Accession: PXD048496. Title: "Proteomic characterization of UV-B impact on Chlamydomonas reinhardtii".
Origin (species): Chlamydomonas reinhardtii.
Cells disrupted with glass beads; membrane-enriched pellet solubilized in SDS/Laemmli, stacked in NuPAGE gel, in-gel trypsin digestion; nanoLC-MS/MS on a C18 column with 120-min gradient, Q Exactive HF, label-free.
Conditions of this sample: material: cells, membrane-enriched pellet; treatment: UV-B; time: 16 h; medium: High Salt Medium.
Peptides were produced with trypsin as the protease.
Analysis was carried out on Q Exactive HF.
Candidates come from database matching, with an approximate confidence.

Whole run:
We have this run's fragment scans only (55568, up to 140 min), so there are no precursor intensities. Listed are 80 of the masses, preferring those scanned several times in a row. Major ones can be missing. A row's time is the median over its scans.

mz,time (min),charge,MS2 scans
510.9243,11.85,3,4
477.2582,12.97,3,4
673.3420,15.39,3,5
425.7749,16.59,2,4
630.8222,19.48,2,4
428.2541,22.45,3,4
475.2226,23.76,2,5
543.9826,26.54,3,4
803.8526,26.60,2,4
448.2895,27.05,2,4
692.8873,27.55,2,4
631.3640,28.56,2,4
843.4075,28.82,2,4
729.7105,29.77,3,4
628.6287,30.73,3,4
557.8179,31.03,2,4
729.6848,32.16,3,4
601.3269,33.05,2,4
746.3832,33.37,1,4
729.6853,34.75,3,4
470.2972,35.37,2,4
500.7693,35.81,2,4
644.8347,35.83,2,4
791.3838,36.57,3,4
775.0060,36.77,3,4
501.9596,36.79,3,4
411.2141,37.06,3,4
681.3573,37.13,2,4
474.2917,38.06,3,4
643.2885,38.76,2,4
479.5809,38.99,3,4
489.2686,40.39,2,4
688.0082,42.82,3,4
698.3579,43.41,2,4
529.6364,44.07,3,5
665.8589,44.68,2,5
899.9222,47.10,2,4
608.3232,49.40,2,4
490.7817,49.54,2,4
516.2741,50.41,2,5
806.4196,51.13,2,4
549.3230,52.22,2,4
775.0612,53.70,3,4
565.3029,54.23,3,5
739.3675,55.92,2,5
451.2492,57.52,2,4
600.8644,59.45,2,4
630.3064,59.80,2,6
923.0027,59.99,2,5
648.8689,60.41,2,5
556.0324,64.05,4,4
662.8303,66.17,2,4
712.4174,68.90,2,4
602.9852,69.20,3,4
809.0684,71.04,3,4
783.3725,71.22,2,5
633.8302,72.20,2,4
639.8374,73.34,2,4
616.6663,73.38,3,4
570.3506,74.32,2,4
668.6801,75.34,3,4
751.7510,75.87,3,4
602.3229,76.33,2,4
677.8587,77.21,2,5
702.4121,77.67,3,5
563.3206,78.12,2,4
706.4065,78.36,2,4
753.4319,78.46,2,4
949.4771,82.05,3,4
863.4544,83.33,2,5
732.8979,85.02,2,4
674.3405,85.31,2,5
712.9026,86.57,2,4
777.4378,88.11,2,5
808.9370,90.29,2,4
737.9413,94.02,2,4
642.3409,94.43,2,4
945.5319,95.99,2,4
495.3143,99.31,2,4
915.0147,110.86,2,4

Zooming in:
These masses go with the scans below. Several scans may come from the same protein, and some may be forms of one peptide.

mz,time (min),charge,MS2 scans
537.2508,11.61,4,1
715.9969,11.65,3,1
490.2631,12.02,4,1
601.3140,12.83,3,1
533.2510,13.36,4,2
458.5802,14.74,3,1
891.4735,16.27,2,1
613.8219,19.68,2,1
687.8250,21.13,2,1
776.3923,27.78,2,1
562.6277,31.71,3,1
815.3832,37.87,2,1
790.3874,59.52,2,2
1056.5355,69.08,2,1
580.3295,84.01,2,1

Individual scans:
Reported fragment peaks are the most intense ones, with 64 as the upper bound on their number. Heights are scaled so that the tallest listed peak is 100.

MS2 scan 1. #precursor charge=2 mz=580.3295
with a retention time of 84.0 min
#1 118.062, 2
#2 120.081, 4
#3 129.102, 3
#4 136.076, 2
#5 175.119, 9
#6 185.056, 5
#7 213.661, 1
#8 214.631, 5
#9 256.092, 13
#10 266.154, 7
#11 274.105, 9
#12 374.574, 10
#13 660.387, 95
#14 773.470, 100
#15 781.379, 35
Ion assignments:
175.119 y1 +R
660.387 y5
773.470 y6 +I
274.105 b3 +DSA
185.056 b2-H2O
256.092 b3-H2O
Candidates:
1. DSALIMQLLR | 0.90

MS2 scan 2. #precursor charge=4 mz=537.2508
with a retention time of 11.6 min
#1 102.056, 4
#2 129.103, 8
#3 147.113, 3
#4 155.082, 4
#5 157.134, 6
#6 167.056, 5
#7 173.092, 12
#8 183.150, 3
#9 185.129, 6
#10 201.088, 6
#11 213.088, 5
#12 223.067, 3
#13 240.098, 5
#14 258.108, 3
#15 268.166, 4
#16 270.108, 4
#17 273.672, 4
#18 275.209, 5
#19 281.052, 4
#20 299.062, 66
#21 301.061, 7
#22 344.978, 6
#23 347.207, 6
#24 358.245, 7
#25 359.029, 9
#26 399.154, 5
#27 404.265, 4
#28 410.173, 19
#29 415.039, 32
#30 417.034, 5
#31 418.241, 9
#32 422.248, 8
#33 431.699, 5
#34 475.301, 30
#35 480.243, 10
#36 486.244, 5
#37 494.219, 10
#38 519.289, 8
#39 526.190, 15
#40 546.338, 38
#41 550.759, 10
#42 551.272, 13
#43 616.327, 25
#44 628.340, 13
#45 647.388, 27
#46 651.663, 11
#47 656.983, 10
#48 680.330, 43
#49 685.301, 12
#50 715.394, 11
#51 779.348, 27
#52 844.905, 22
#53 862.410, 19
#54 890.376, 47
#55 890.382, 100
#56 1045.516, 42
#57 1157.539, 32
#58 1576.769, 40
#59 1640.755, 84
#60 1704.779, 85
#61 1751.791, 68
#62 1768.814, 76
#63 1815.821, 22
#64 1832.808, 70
Ion assignments:
147.113 y1 +K
275.209 y2 +K
422.248 y3 +M[+15.9949]
680.330 y5 +EE
1832.808 y14
185.129 b2 +IA
129.103 y1-H2O
358.245 y3-CH4SO
1640.755 y13-CH4SO
1768.814 y14-CH4SO
157.134 a2
102.056 Imm-E
Candidates:
1. IAEQSERYQDM[+15.9949]VEEM[+15.9949]KK | 0.90
Likely co-fragmented peptide: ADSHDVHGAPLGPDETAATRK, 4+, precursor 537.01. Ions: y3 404.265, y4 475.301, b5 526.190, y5 546.338, y6 647.388, b9 890.376, b12 1157.539

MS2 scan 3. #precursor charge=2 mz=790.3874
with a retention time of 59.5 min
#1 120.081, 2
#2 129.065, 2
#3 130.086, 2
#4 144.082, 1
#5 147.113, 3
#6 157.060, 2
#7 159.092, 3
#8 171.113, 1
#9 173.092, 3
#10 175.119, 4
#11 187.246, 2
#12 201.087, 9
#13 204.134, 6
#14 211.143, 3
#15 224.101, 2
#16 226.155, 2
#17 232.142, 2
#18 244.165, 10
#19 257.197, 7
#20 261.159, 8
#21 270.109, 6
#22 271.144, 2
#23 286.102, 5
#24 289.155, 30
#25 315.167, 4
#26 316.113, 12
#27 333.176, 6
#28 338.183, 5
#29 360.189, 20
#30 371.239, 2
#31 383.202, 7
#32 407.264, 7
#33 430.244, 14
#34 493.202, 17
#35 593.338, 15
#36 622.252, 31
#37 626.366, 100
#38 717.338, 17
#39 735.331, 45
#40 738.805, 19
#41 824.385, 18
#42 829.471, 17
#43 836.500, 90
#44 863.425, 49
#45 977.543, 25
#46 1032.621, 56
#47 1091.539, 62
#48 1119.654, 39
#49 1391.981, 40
Ion assignments:
147.113 y1 +K
204.134 y2 +G
333.176 y3 +E
493.202 y4 +C[+57.0215]
622.252 y5 +E
735.331 y6 +I
863.425 y7 +K
1091.539 y9 +DI
289.155 b2 +[+27.9949]-FI
360.189 b3 +A
717.338 b6 +EDI
130.086 y1-NH3
315.167 y3-H2O
271.144 b2-H2O
261.159 a2
316.113 AED internal
120.081 Imm-F
Candidates:
1. [+27.9949]-FIAEDIKIEC[+57.0215]EGK | 0.85

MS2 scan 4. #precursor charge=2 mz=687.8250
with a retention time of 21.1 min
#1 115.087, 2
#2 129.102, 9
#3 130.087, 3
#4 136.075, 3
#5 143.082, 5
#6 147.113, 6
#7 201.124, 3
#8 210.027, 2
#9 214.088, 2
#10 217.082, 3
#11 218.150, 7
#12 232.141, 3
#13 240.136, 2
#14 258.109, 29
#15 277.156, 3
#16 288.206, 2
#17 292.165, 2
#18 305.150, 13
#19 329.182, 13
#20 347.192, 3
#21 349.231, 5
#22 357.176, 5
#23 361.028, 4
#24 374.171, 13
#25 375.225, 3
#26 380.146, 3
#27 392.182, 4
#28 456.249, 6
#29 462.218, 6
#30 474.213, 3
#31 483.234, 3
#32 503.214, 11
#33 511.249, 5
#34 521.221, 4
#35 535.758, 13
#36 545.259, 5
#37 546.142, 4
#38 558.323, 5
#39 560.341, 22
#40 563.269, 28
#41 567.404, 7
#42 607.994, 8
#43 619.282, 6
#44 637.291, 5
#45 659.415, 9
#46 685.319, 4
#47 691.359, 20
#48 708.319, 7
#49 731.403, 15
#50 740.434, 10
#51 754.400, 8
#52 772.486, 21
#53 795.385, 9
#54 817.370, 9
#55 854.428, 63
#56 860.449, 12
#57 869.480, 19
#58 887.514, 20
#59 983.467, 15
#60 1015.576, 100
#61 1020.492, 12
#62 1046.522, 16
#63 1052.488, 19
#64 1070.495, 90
Ion assignments:
147.113 y1 +K
218.150 y2 +A
347.192 y3 +E
462.218 y4 +D
563.269 y5 +T
691.359 y6 +K
854.428 y7 +Y
983.467 y8 +E
1070.495 y9 +S
535.758 y9²⁺
305.150 b2 +[+27.9949]-YL
392.182 b3 +S
521.221 b4 +E
129.102 y1-H2O
130.087 y1-NH3
201.124 y2-NH3
329.182 y3-H2O
545.259 y5-H2O
483.234 y8-H2O²⁺
1052.488 y9-H2O
374.171 b3-H2O
503.214 b4-H2O
277.156 a2
217.082 SE internal
292.165 YK internal
380.146 SEY internal
136.075 Imm-Y
Candidates:
1. [+27.9949]-YLSEYKTDEAK | 0.80

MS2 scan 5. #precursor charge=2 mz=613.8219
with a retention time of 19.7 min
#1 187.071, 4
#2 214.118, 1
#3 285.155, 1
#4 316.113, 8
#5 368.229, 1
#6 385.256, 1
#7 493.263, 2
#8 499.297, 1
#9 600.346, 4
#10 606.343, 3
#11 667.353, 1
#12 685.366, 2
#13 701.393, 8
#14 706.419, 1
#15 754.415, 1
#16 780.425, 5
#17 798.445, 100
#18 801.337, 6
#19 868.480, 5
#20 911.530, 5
Ion assignments:
385.256 y3 +PIR
499.297 y4 +N
600.346 y5 +T
701.393 y6 +T
798.445 y7 +P
911.530 y8 +L
187.071 b2 +AD
316.113 b3 +E
368.229 y3-NH3
Candidates:
1. ADELPTTNPIR | 0.99
Likely co-fragmented peptide: VNAAYVIGTSTK, 2+, precursor 612.33. Ions: b2 214.118, b3 285.155, y5 493.263, y6 606.343, y8 868.480

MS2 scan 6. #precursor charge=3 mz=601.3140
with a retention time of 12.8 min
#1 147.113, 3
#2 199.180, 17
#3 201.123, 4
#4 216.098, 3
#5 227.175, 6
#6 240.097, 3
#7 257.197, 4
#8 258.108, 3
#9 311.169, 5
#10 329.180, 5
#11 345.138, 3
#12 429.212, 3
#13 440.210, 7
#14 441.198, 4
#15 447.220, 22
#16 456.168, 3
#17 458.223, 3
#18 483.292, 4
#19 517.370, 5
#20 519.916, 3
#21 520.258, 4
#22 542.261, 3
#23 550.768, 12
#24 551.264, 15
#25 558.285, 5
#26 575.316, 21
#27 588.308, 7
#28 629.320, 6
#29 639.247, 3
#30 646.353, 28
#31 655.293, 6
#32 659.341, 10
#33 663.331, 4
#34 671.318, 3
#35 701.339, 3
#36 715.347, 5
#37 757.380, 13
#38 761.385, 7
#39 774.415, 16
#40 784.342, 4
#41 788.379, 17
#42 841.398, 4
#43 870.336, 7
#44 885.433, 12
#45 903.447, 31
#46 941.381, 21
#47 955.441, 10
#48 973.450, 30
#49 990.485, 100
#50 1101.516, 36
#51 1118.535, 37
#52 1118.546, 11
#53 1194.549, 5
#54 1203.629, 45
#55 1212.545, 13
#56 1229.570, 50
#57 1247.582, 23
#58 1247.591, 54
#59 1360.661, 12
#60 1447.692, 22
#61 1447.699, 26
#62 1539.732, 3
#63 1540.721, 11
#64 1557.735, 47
Ion assignments:
147.113 y1 +K
447.220 y4 +GNE
575.316 y5 +K
646.353 y6 +A
774.415 y7 +Q
903.447 y8 +E
990.485 y9 +S
1118.546 y10 +Q
1247.582 y11 +E
1360.661 y12 +I
1447.699 y13 +S
788.379 y14²⁺ +Q
227.175 b2 +IL
429.212 y4-H2O
558.285 y5-NH3
629.320 y6-NH3
757.380 y7-NH3
885.433 y8-H2O
973.450 y9-NH3
1101.516 y10-NH3
550.768 y10-H2O²⁺
551.264 y10-NH3²⁺
1229.570 y11-H2O
715.347 y13-H2O²⁺
1557.735 y14-H2O
199.180 a2
201.123 SI internal
216.098 QS internal
240.097 EQ-H2O internal
258.108 EQ internal
311.169 LQS-H2O internal
329.180 LQS internal
345.138 EQS internal
458.223 QSIE internal
Candidates:
1. ILQSIEQSEQAKGNEK | 0.99

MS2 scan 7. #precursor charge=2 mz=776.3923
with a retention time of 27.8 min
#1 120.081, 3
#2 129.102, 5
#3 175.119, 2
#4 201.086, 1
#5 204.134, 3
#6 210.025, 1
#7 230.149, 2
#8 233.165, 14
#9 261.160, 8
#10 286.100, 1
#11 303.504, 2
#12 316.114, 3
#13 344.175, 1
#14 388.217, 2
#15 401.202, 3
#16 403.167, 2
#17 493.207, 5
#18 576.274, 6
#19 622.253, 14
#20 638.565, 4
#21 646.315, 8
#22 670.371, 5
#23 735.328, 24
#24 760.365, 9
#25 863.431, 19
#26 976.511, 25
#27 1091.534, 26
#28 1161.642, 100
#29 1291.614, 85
Compared with scan 3, the neutral mass is about 27.99 Da lighter. Shared peaks include that scan's y2, y4, y5, y6, y7 and y9. Moved by the same mass: scan 3's b2 to 261.160.
Ion assignments:
204.134 y2 +GK
493.207 y4 +C[+57.0215]E
622.253 y5 +E
735.328 y6 +I
863.431 y7 +K
976.511 y8 +I
1091.534 y9 +D
1291.614 y11 +AE
646.315 y11²⁺
261.160 b2 +FI
576.274 b5 +AED
129.102 y1-H2O
233.165 a2
201.086 AE internal
316.114 AED internal
403.167 IEC[+57.0215] internal
120.081 Imm-F
Candidates:
1. FIAEDIKIEC[+57.0215]EGK | 0.99

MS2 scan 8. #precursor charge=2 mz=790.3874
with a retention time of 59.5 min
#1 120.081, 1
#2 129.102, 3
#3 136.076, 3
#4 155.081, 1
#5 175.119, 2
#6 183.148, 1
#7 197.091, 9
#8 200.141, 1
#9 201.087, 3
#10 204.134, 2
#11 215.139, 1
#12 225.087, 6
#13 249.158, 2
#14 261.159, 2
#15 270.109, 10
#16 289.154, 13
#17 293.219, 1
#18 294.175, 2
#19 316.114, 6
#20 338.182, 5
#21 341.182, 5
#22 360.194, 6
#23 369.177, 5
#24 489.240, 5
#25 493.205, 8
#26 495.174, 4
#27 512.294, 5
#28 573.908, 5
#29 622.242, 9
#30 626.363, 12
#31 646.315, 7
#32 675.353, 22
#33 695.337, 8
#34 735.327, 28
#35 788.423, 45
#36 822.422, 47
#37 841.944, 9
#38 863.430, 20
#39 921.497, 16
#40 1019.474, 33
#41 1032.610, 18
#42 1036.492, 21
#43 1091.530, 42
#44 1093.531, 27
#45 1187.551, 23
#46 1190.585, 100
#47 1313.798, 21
Same precursor as scan 3 and at about the same time. Shared peaks include that scan's b2, b3, y2, y4, y5, y6, y7 and y9.
Ion assignments:
204.134 y2 +GK
493.205 y4 +C[+57.0215]E
622.242 y5 +E
735.327 y6 +I
863.430 y7 +K
1091.530 y9 +DI
646.315 y11²⁺ +AE
289.154 b2 +[+27.9949]-FI
360.194 b3 +A
489.240 b4 +E
129.102 y1-H2O
261.159 a2
316.114 AED internal
120.081 Imm-F
Candidates:
1. [+27.9949]-FIAEDIKIEC[+57.0215]EGK | 0.85

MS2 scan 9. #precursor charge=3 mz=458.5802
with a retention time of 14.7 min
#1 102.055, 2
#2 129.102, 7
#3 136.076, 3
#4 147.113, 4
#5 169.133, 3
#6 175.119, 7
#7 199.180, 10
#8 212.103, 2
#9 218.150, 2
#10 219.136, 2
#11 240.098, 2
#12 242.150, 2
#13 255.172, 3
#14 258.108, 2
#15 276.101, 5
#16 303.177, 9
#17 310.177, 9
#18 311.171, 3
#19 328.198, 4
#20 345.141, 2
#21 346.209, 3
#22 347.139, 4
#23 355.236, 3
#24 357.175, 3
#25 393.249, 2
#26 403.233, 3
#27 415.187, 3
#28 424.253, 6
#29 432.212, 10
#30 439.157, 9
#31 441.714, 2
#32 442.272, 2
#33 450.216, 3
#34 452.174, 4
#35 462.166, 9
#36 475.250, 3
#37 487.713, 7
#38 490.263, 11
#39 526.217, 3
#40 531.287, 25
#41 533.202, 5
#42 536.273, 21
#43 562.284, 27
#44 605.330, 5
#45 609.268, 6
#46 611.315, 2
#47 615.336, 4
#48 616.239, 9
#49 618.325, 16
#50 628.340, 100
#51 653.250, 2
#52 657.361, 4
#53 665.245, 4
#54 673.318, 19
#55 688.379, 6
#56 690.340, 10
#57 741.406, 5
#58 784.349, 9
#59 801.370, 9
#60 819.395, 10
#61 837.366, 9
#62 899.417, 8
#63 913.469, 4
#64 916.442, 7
Against scan 6, the neutral mass is about 428.20 Da lighter. Shared peaks include that scan's y1. Shifted by that mass: scan 6's y6 to 218.150 (y2 here), y7 to 346.209 (y3 here), y8 to 475.250 (y4 here), y9 to 562.284 (y5 here), y10 to 690.340 (y6 here).
Ion assignments:
147.113 y1 +K
218.150 y2 +A
346.209 y3 +Q
475.250 y4 +E
562.284 y5 +S
690.340 y6 +Q
819.395 y7 +E
355.236 b3 +ILQ
442.272 b4 +S
129.102 y1-H2O
328.198 y3-H2O
673.318 y6-NH3
801.370 y7-H2O
424.253 b4-H2O
199.180 a2
345.141 EQS internal
102.055 Imm-E
Candidates:
1. ILQSIEQSEQAK | 0.99
Likely co-fragmented peptide: M[+15.9949]QADATLPVEQR, 3+, precursor 458.89. Ions: y1 175.119, b2 276.101, y2 303.177, b3 347.139, b4 462.166, y4 531.287, b5 533.202, y5 628.340

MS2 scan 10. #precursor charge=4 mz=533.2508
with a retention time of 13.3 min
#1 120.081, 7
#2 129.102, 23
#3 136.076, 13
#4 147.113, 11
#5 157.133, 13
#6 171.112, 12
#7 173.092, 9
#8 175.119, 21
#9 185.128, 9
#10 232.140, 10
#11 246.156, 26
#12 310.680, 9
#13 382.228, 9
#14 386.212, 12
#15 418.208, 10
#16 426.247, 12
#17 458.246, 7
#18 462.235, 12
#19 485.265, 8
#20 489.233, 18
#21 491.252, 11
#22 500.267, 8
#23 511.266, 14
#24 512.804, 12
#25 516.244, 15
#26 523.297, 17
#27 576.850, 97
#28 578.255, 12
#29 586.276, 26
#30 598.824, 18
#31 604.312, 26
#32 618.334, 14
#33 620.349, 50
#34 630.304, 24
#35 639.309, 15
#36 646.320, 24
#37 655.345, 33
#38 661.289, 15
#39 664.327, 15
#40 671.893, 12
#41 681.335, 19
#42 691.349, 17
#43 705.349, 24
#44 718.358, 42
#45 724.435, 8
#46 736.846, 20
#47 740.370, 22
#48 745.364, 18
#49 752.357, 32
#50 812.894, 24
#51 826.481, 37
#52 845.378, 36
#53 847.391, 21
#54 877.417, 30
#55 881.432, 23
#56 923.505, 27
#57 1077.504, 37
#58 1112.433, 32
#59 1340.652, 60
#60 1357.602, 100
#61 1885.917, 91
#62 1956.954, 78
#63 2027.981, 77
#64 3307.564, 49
Compared with scan 2, this peptide measures about 16.00 Da lighter. The peaks in common include that scan's b2 and y1. Moved by the same mass: scan 2's y5 to 664.327.
Ion assignments:
147.113 y1 +K
664.327 y5
736.846 y11²⁺
185.128 b2 +IA
489.233 b8²⁺
129.102 y1-H2O
646.320 y5-H2O
157.133 a2
136.076 Imm-Y
Candidates:
1. IAEQSERYQDM[+15.9949]VEEMKK | 0.90

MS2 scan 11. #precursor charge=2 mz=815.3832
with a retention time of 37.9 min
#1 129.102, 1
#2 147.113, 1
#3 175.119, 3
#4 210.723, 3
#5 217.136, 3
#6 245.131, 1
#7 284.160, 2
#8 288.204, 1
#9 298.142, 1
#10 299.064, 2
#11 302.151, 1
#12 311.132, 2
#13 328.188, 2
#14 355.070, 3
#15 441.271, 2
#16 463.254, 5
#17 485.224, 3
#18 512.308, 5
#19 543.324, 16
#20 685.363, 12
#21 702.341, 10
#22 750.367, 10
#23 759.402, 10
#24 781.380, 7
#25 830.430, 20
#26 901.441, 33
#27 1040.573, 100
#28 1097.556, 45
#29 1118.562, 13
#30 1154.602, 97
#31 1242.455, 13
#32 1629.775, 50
Ion assignments:
175.119 y1 +R
288.204 y2 +I
685.363 y5 +YAY
901.441 y7 +SE
1097.556 y9 +PV
1154.602 y10 +G
284.160 PVS internal
Candidates:
1. AMSGEGPVSEYAYIR | 0.90

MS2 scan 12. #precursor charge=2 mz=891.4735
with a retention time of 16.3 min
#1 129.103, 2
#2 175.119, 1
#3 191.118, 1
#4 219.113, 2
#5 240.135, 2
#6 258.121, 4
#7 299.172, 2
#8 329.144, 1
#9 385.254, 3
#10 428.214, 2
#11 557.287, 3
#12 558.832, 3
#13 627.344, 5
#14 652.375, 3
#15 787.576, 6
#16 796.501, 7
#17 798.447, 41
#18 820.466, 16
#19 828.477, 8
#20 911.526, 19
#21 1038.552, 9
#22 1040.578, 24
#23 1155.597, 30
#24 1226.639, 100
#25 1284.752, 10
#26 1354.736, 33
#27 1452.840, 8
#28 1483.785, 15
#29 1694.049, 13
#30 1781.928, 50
Against scan 5, this peptide measures about 555.30 Da heavier. Recurring here: that scan's y3, y7 and y8.
Ion assignments:
175.119 y1 +R
385.254 y3 +PI
798.447 y7
911.526 y8 +L
1040.578 y9 +E
1155.597 y10 +D
1226.639 y11 +A
1354.736 y12 +K
1483.785 y13 +E
299.172 b3 +VAQ
428.214 b4 +E
627.344 b6 +KA
329.144 AQE internal
Candidates:
1. VAQEKADELPTTNPIR | 0.99

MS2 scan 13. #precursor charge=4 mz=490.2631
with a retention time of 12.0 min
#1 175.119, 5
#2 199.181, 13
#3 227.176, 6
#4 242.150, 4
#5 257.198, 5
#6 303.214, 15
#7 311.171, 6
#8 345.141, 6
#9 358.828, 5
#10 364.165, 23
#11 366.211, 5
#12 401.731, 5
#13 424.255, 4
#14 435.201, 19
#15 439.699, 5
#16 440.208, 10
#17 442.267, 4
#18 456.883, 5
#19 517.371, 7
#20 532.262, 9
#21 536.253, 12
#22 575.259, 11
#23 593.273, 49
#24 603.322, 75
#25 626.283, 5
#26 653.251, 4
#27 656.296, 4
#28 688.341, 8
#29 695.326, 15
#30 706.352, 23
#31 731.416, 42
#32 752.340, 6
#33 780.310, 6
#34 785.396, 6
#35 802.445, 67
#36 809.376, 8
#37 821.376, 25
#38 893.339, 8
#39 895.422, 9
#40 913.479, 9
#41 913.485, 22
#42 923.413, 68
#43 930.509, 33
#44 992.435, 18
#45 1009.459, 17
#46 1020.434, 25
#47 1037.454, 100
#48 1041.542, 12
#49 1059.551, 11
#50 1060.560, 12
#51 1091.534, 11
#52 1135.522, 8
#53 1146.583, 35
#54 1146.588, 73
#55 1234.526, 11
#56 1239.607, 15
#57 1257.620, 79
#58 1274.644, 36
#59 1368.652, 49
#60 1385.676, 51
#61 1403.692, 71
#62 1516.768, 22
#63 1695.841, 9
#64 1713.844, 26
Compared with scan 6, the neutral mass is about 156.10 Da heavier. The peaks in common include scan 6's b2. Moved by the same mass: that scan's y1 to 303.214 (y2 here), y4 to 603.322 (y5 here), y5 to 731.416 (y6 here), y6 to 802.445 (y7 here), y7 to 930.509 (y8 here).
Ion assignments:
175.119 y1 +R
303.214 y2 +K
603.322 y5 +GNE
731.416 y6 +K
366.211 y6²⁺
802.445 y7 +A
401.731 y7²⁺
930.509 y8 +Q
1059.551 y9 +E
1146.588 y10 +S
1274.644 y11 +Q
1403.692 y12 +E
1516.768 y13 +I
227.176 b2 +IL
442.267 b4 +QS
913.485 y8-NH3
1041.542 y9-H2O
1257.620 y11-NH3
1385.676 y12-H2O
1713.844 y15-H2O
424.255 b4-H2O
199.181 a2
242.150 LQ internal
345.141 EQS internal
1060.560 y9 M+1
Candidates:
1. ILQSIEQSEQAKGNEKR | 0.99
Likely co-fragmented peptide: TGVHHYGGNNVDLGTAC[+57.0215]GK, 4+, precursor 489.98. Ions: y3 364.165, y4 435.201, b5 532.262, y5 536.253, y6 593.273, b6 695.326, y7 706.352, y8 821.376, b9 923.413, b10 1037.454

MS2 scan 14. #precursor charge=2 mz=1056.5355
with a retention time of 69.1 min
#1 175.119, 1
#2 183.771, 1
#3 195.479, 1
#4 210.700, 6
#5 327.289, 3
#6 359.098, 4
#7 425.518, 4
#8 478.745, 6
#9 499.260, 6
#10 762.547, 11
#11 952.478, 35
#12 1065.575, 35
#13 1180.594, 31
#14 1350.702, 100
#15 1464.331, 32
Ion assignments:
175.119 y1 +R
952.478 y8
1065.575 y9 +L
1180.594 y10 +D
1350.702 y12 +AV
Candidates:
1. LSSGSGSSVAVDLPYFSSPVR | 0.90

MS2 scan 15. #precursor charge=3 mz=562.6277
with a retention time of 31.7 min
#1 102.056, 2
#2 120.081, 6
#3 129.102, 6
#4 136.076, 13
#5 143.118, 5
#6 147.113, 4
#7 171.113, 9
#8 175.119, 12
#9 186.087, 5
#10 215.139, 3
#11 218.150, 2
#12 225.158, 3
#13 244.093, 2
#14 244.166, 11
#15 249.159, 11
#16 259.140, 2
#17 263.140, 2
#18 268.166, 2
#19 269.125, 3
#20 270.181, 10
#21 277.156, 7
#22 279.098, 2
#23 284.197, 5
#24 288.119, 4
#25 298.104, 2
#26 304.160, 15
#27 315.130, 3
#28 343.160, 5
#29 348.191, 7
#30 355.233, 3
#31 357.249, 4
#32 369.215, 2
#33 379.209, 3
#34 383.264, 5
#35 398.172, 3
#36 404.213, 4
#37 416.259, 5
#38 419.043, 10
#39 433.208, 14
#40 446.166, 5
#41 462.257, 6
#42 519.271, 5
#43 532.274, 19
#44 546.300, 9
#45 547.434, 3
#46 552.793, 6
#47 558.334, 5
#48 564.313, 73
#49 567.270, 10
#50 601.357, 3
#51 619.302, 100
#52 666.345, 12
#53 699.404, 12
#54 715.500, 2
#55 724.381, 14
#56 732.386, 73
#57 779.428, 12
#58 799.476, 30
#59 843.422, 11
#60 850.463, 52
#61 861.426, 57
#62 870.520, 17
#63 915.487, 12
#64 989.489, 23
Ion assignments:
175.119 y1 +R
304.160 y2 +E
433.208 y3 +E
532.274 y4 +V
619.302 y5 +S
732.386 y6 +L
861.426 y7 +E
989.489 y8 +Q
171.113 b2 +VA
270.181 b3 +V
383.264 b4 +L
843.422 y7-H2O
143.118 a2
186.087 AN internal
244.093 NE internal
284.197 AVL internal
315.130 ANE internal
355.233 AVLA internal
102.056 Imm-E
Candidates:
1. VAVLANEQELSVEER | 0.99

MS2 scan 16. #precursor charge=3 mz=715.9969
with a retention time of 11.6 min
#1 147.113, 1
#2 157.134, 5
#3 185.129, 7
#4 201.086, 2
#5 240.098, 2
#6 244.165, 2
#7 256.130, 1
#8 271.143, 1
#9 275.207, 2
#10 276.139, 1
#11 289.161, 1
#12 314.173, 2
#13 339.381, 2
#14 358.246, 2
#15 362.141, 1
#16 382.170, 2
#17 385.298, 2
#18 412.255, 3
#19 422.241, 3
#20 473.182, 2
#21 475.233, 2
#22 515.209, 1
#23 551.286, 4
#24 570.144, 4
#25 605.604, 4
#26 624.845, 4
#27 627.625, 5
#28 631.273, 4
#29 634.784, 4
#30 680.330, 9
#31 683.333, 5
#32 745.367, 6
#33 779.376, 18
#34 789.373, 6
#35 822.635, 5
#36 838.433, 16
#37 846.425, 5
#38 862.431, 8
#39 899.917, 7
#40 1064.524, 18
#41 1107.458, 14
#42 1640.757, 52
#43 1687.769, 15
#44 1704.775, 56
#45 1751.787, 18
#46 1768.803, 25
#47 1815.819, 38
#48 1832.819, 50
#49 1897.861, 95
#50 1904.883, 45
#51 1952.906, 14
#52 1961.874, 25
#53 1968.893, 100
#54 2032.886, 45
Same neutral mass as scan 2, in a different charge state and at about the same time. Shared peaks include that scan's b2, y1, y2, y3, y5 and y14.
Ion assignments:
147.113 y1 +K
275.207 y2 +K
422.241 y3 +M[+15.9949]
551.286 y4 +E
680.330 y5 +E
1704.775 y13
1832.819 y14 +Q
1961.874 y15 +E
2032.886 y16 +A
185.129 b2 +IA
314.173 b3 +E
358.246 y3-CH4SO
862.431 y7-CH4SO
1640.757 y13-CH4SO
1815.819 y14-NH3
1897.861 y15-CH4SO
1968.893 y16-CH4SO
157.134 a2
362.141 DM[+15.9949]V internal
Candidates:
1. IAEQSERYQDM[+15.9949]VEEM[+15.9949]KK | 0.99

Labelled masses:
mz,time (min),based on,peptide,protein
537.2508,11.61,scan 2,IAEQSERYQDM[+15.9949]VEEM[+15.9949]KK,erb14
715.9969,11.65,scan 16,IAEQSERYQDM[+15.9949]VEEM[+15.9949]KK,erb14
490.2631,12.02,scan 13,ILQSIEQSEQAKGNEKR,erb14
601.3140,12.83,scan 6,ILQSIEQSEQAKGNEK,erb14
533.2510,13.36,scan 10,IAEQSERYQDM[+15.9949]VEEMKK,erb14
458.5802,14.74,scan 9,ILQSIEQSEQAK,erb14
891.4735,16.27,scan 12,VAQEKADELPTTNPIR,erb14
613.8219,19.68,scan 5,ADELPTTNPIR,erb14
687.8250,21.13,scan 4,[+27.9949]-YLSEYKTDEAK (uncertain),"erb14, if the peptide is right"
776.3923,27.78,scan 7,FIAEDIKIEC[+57.0215]EGK,psaN
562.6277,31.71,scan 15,VAVLANEQELSVEER,erb14
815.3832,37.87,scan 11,AMSGEGPVSEYAYIR,Malate dehydrogenase (A8ICG9)
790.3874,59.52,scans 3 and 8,[+27.9949]-FIAEDIKIEC[+57.0215]EGK,psaN
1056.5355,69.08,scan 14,LSSGSGSSVAVDLPYFSSPVR,Malate dehydrogenase (A8ICG9)
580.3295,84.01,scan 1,DSALIMQLLR,erb14

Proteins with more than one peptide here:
- Scans 1, 2, 5, 6, 9, 10, 12, 13, 15 and 16: 8 peptides of 14-3-3-like protein (erb14, Q7X7A7). These scans cover residues 16-47, 67-83, 159-174 and 220-229 of its 247 residues. Scan 4 may belong here too.
- Scans 11 and 14: 2 peptides of Malate dehydrogenase (CHLRE_10g423250v5, A8ICG9). These scans cover residues 265-279 and 284-304 of its 353 residues.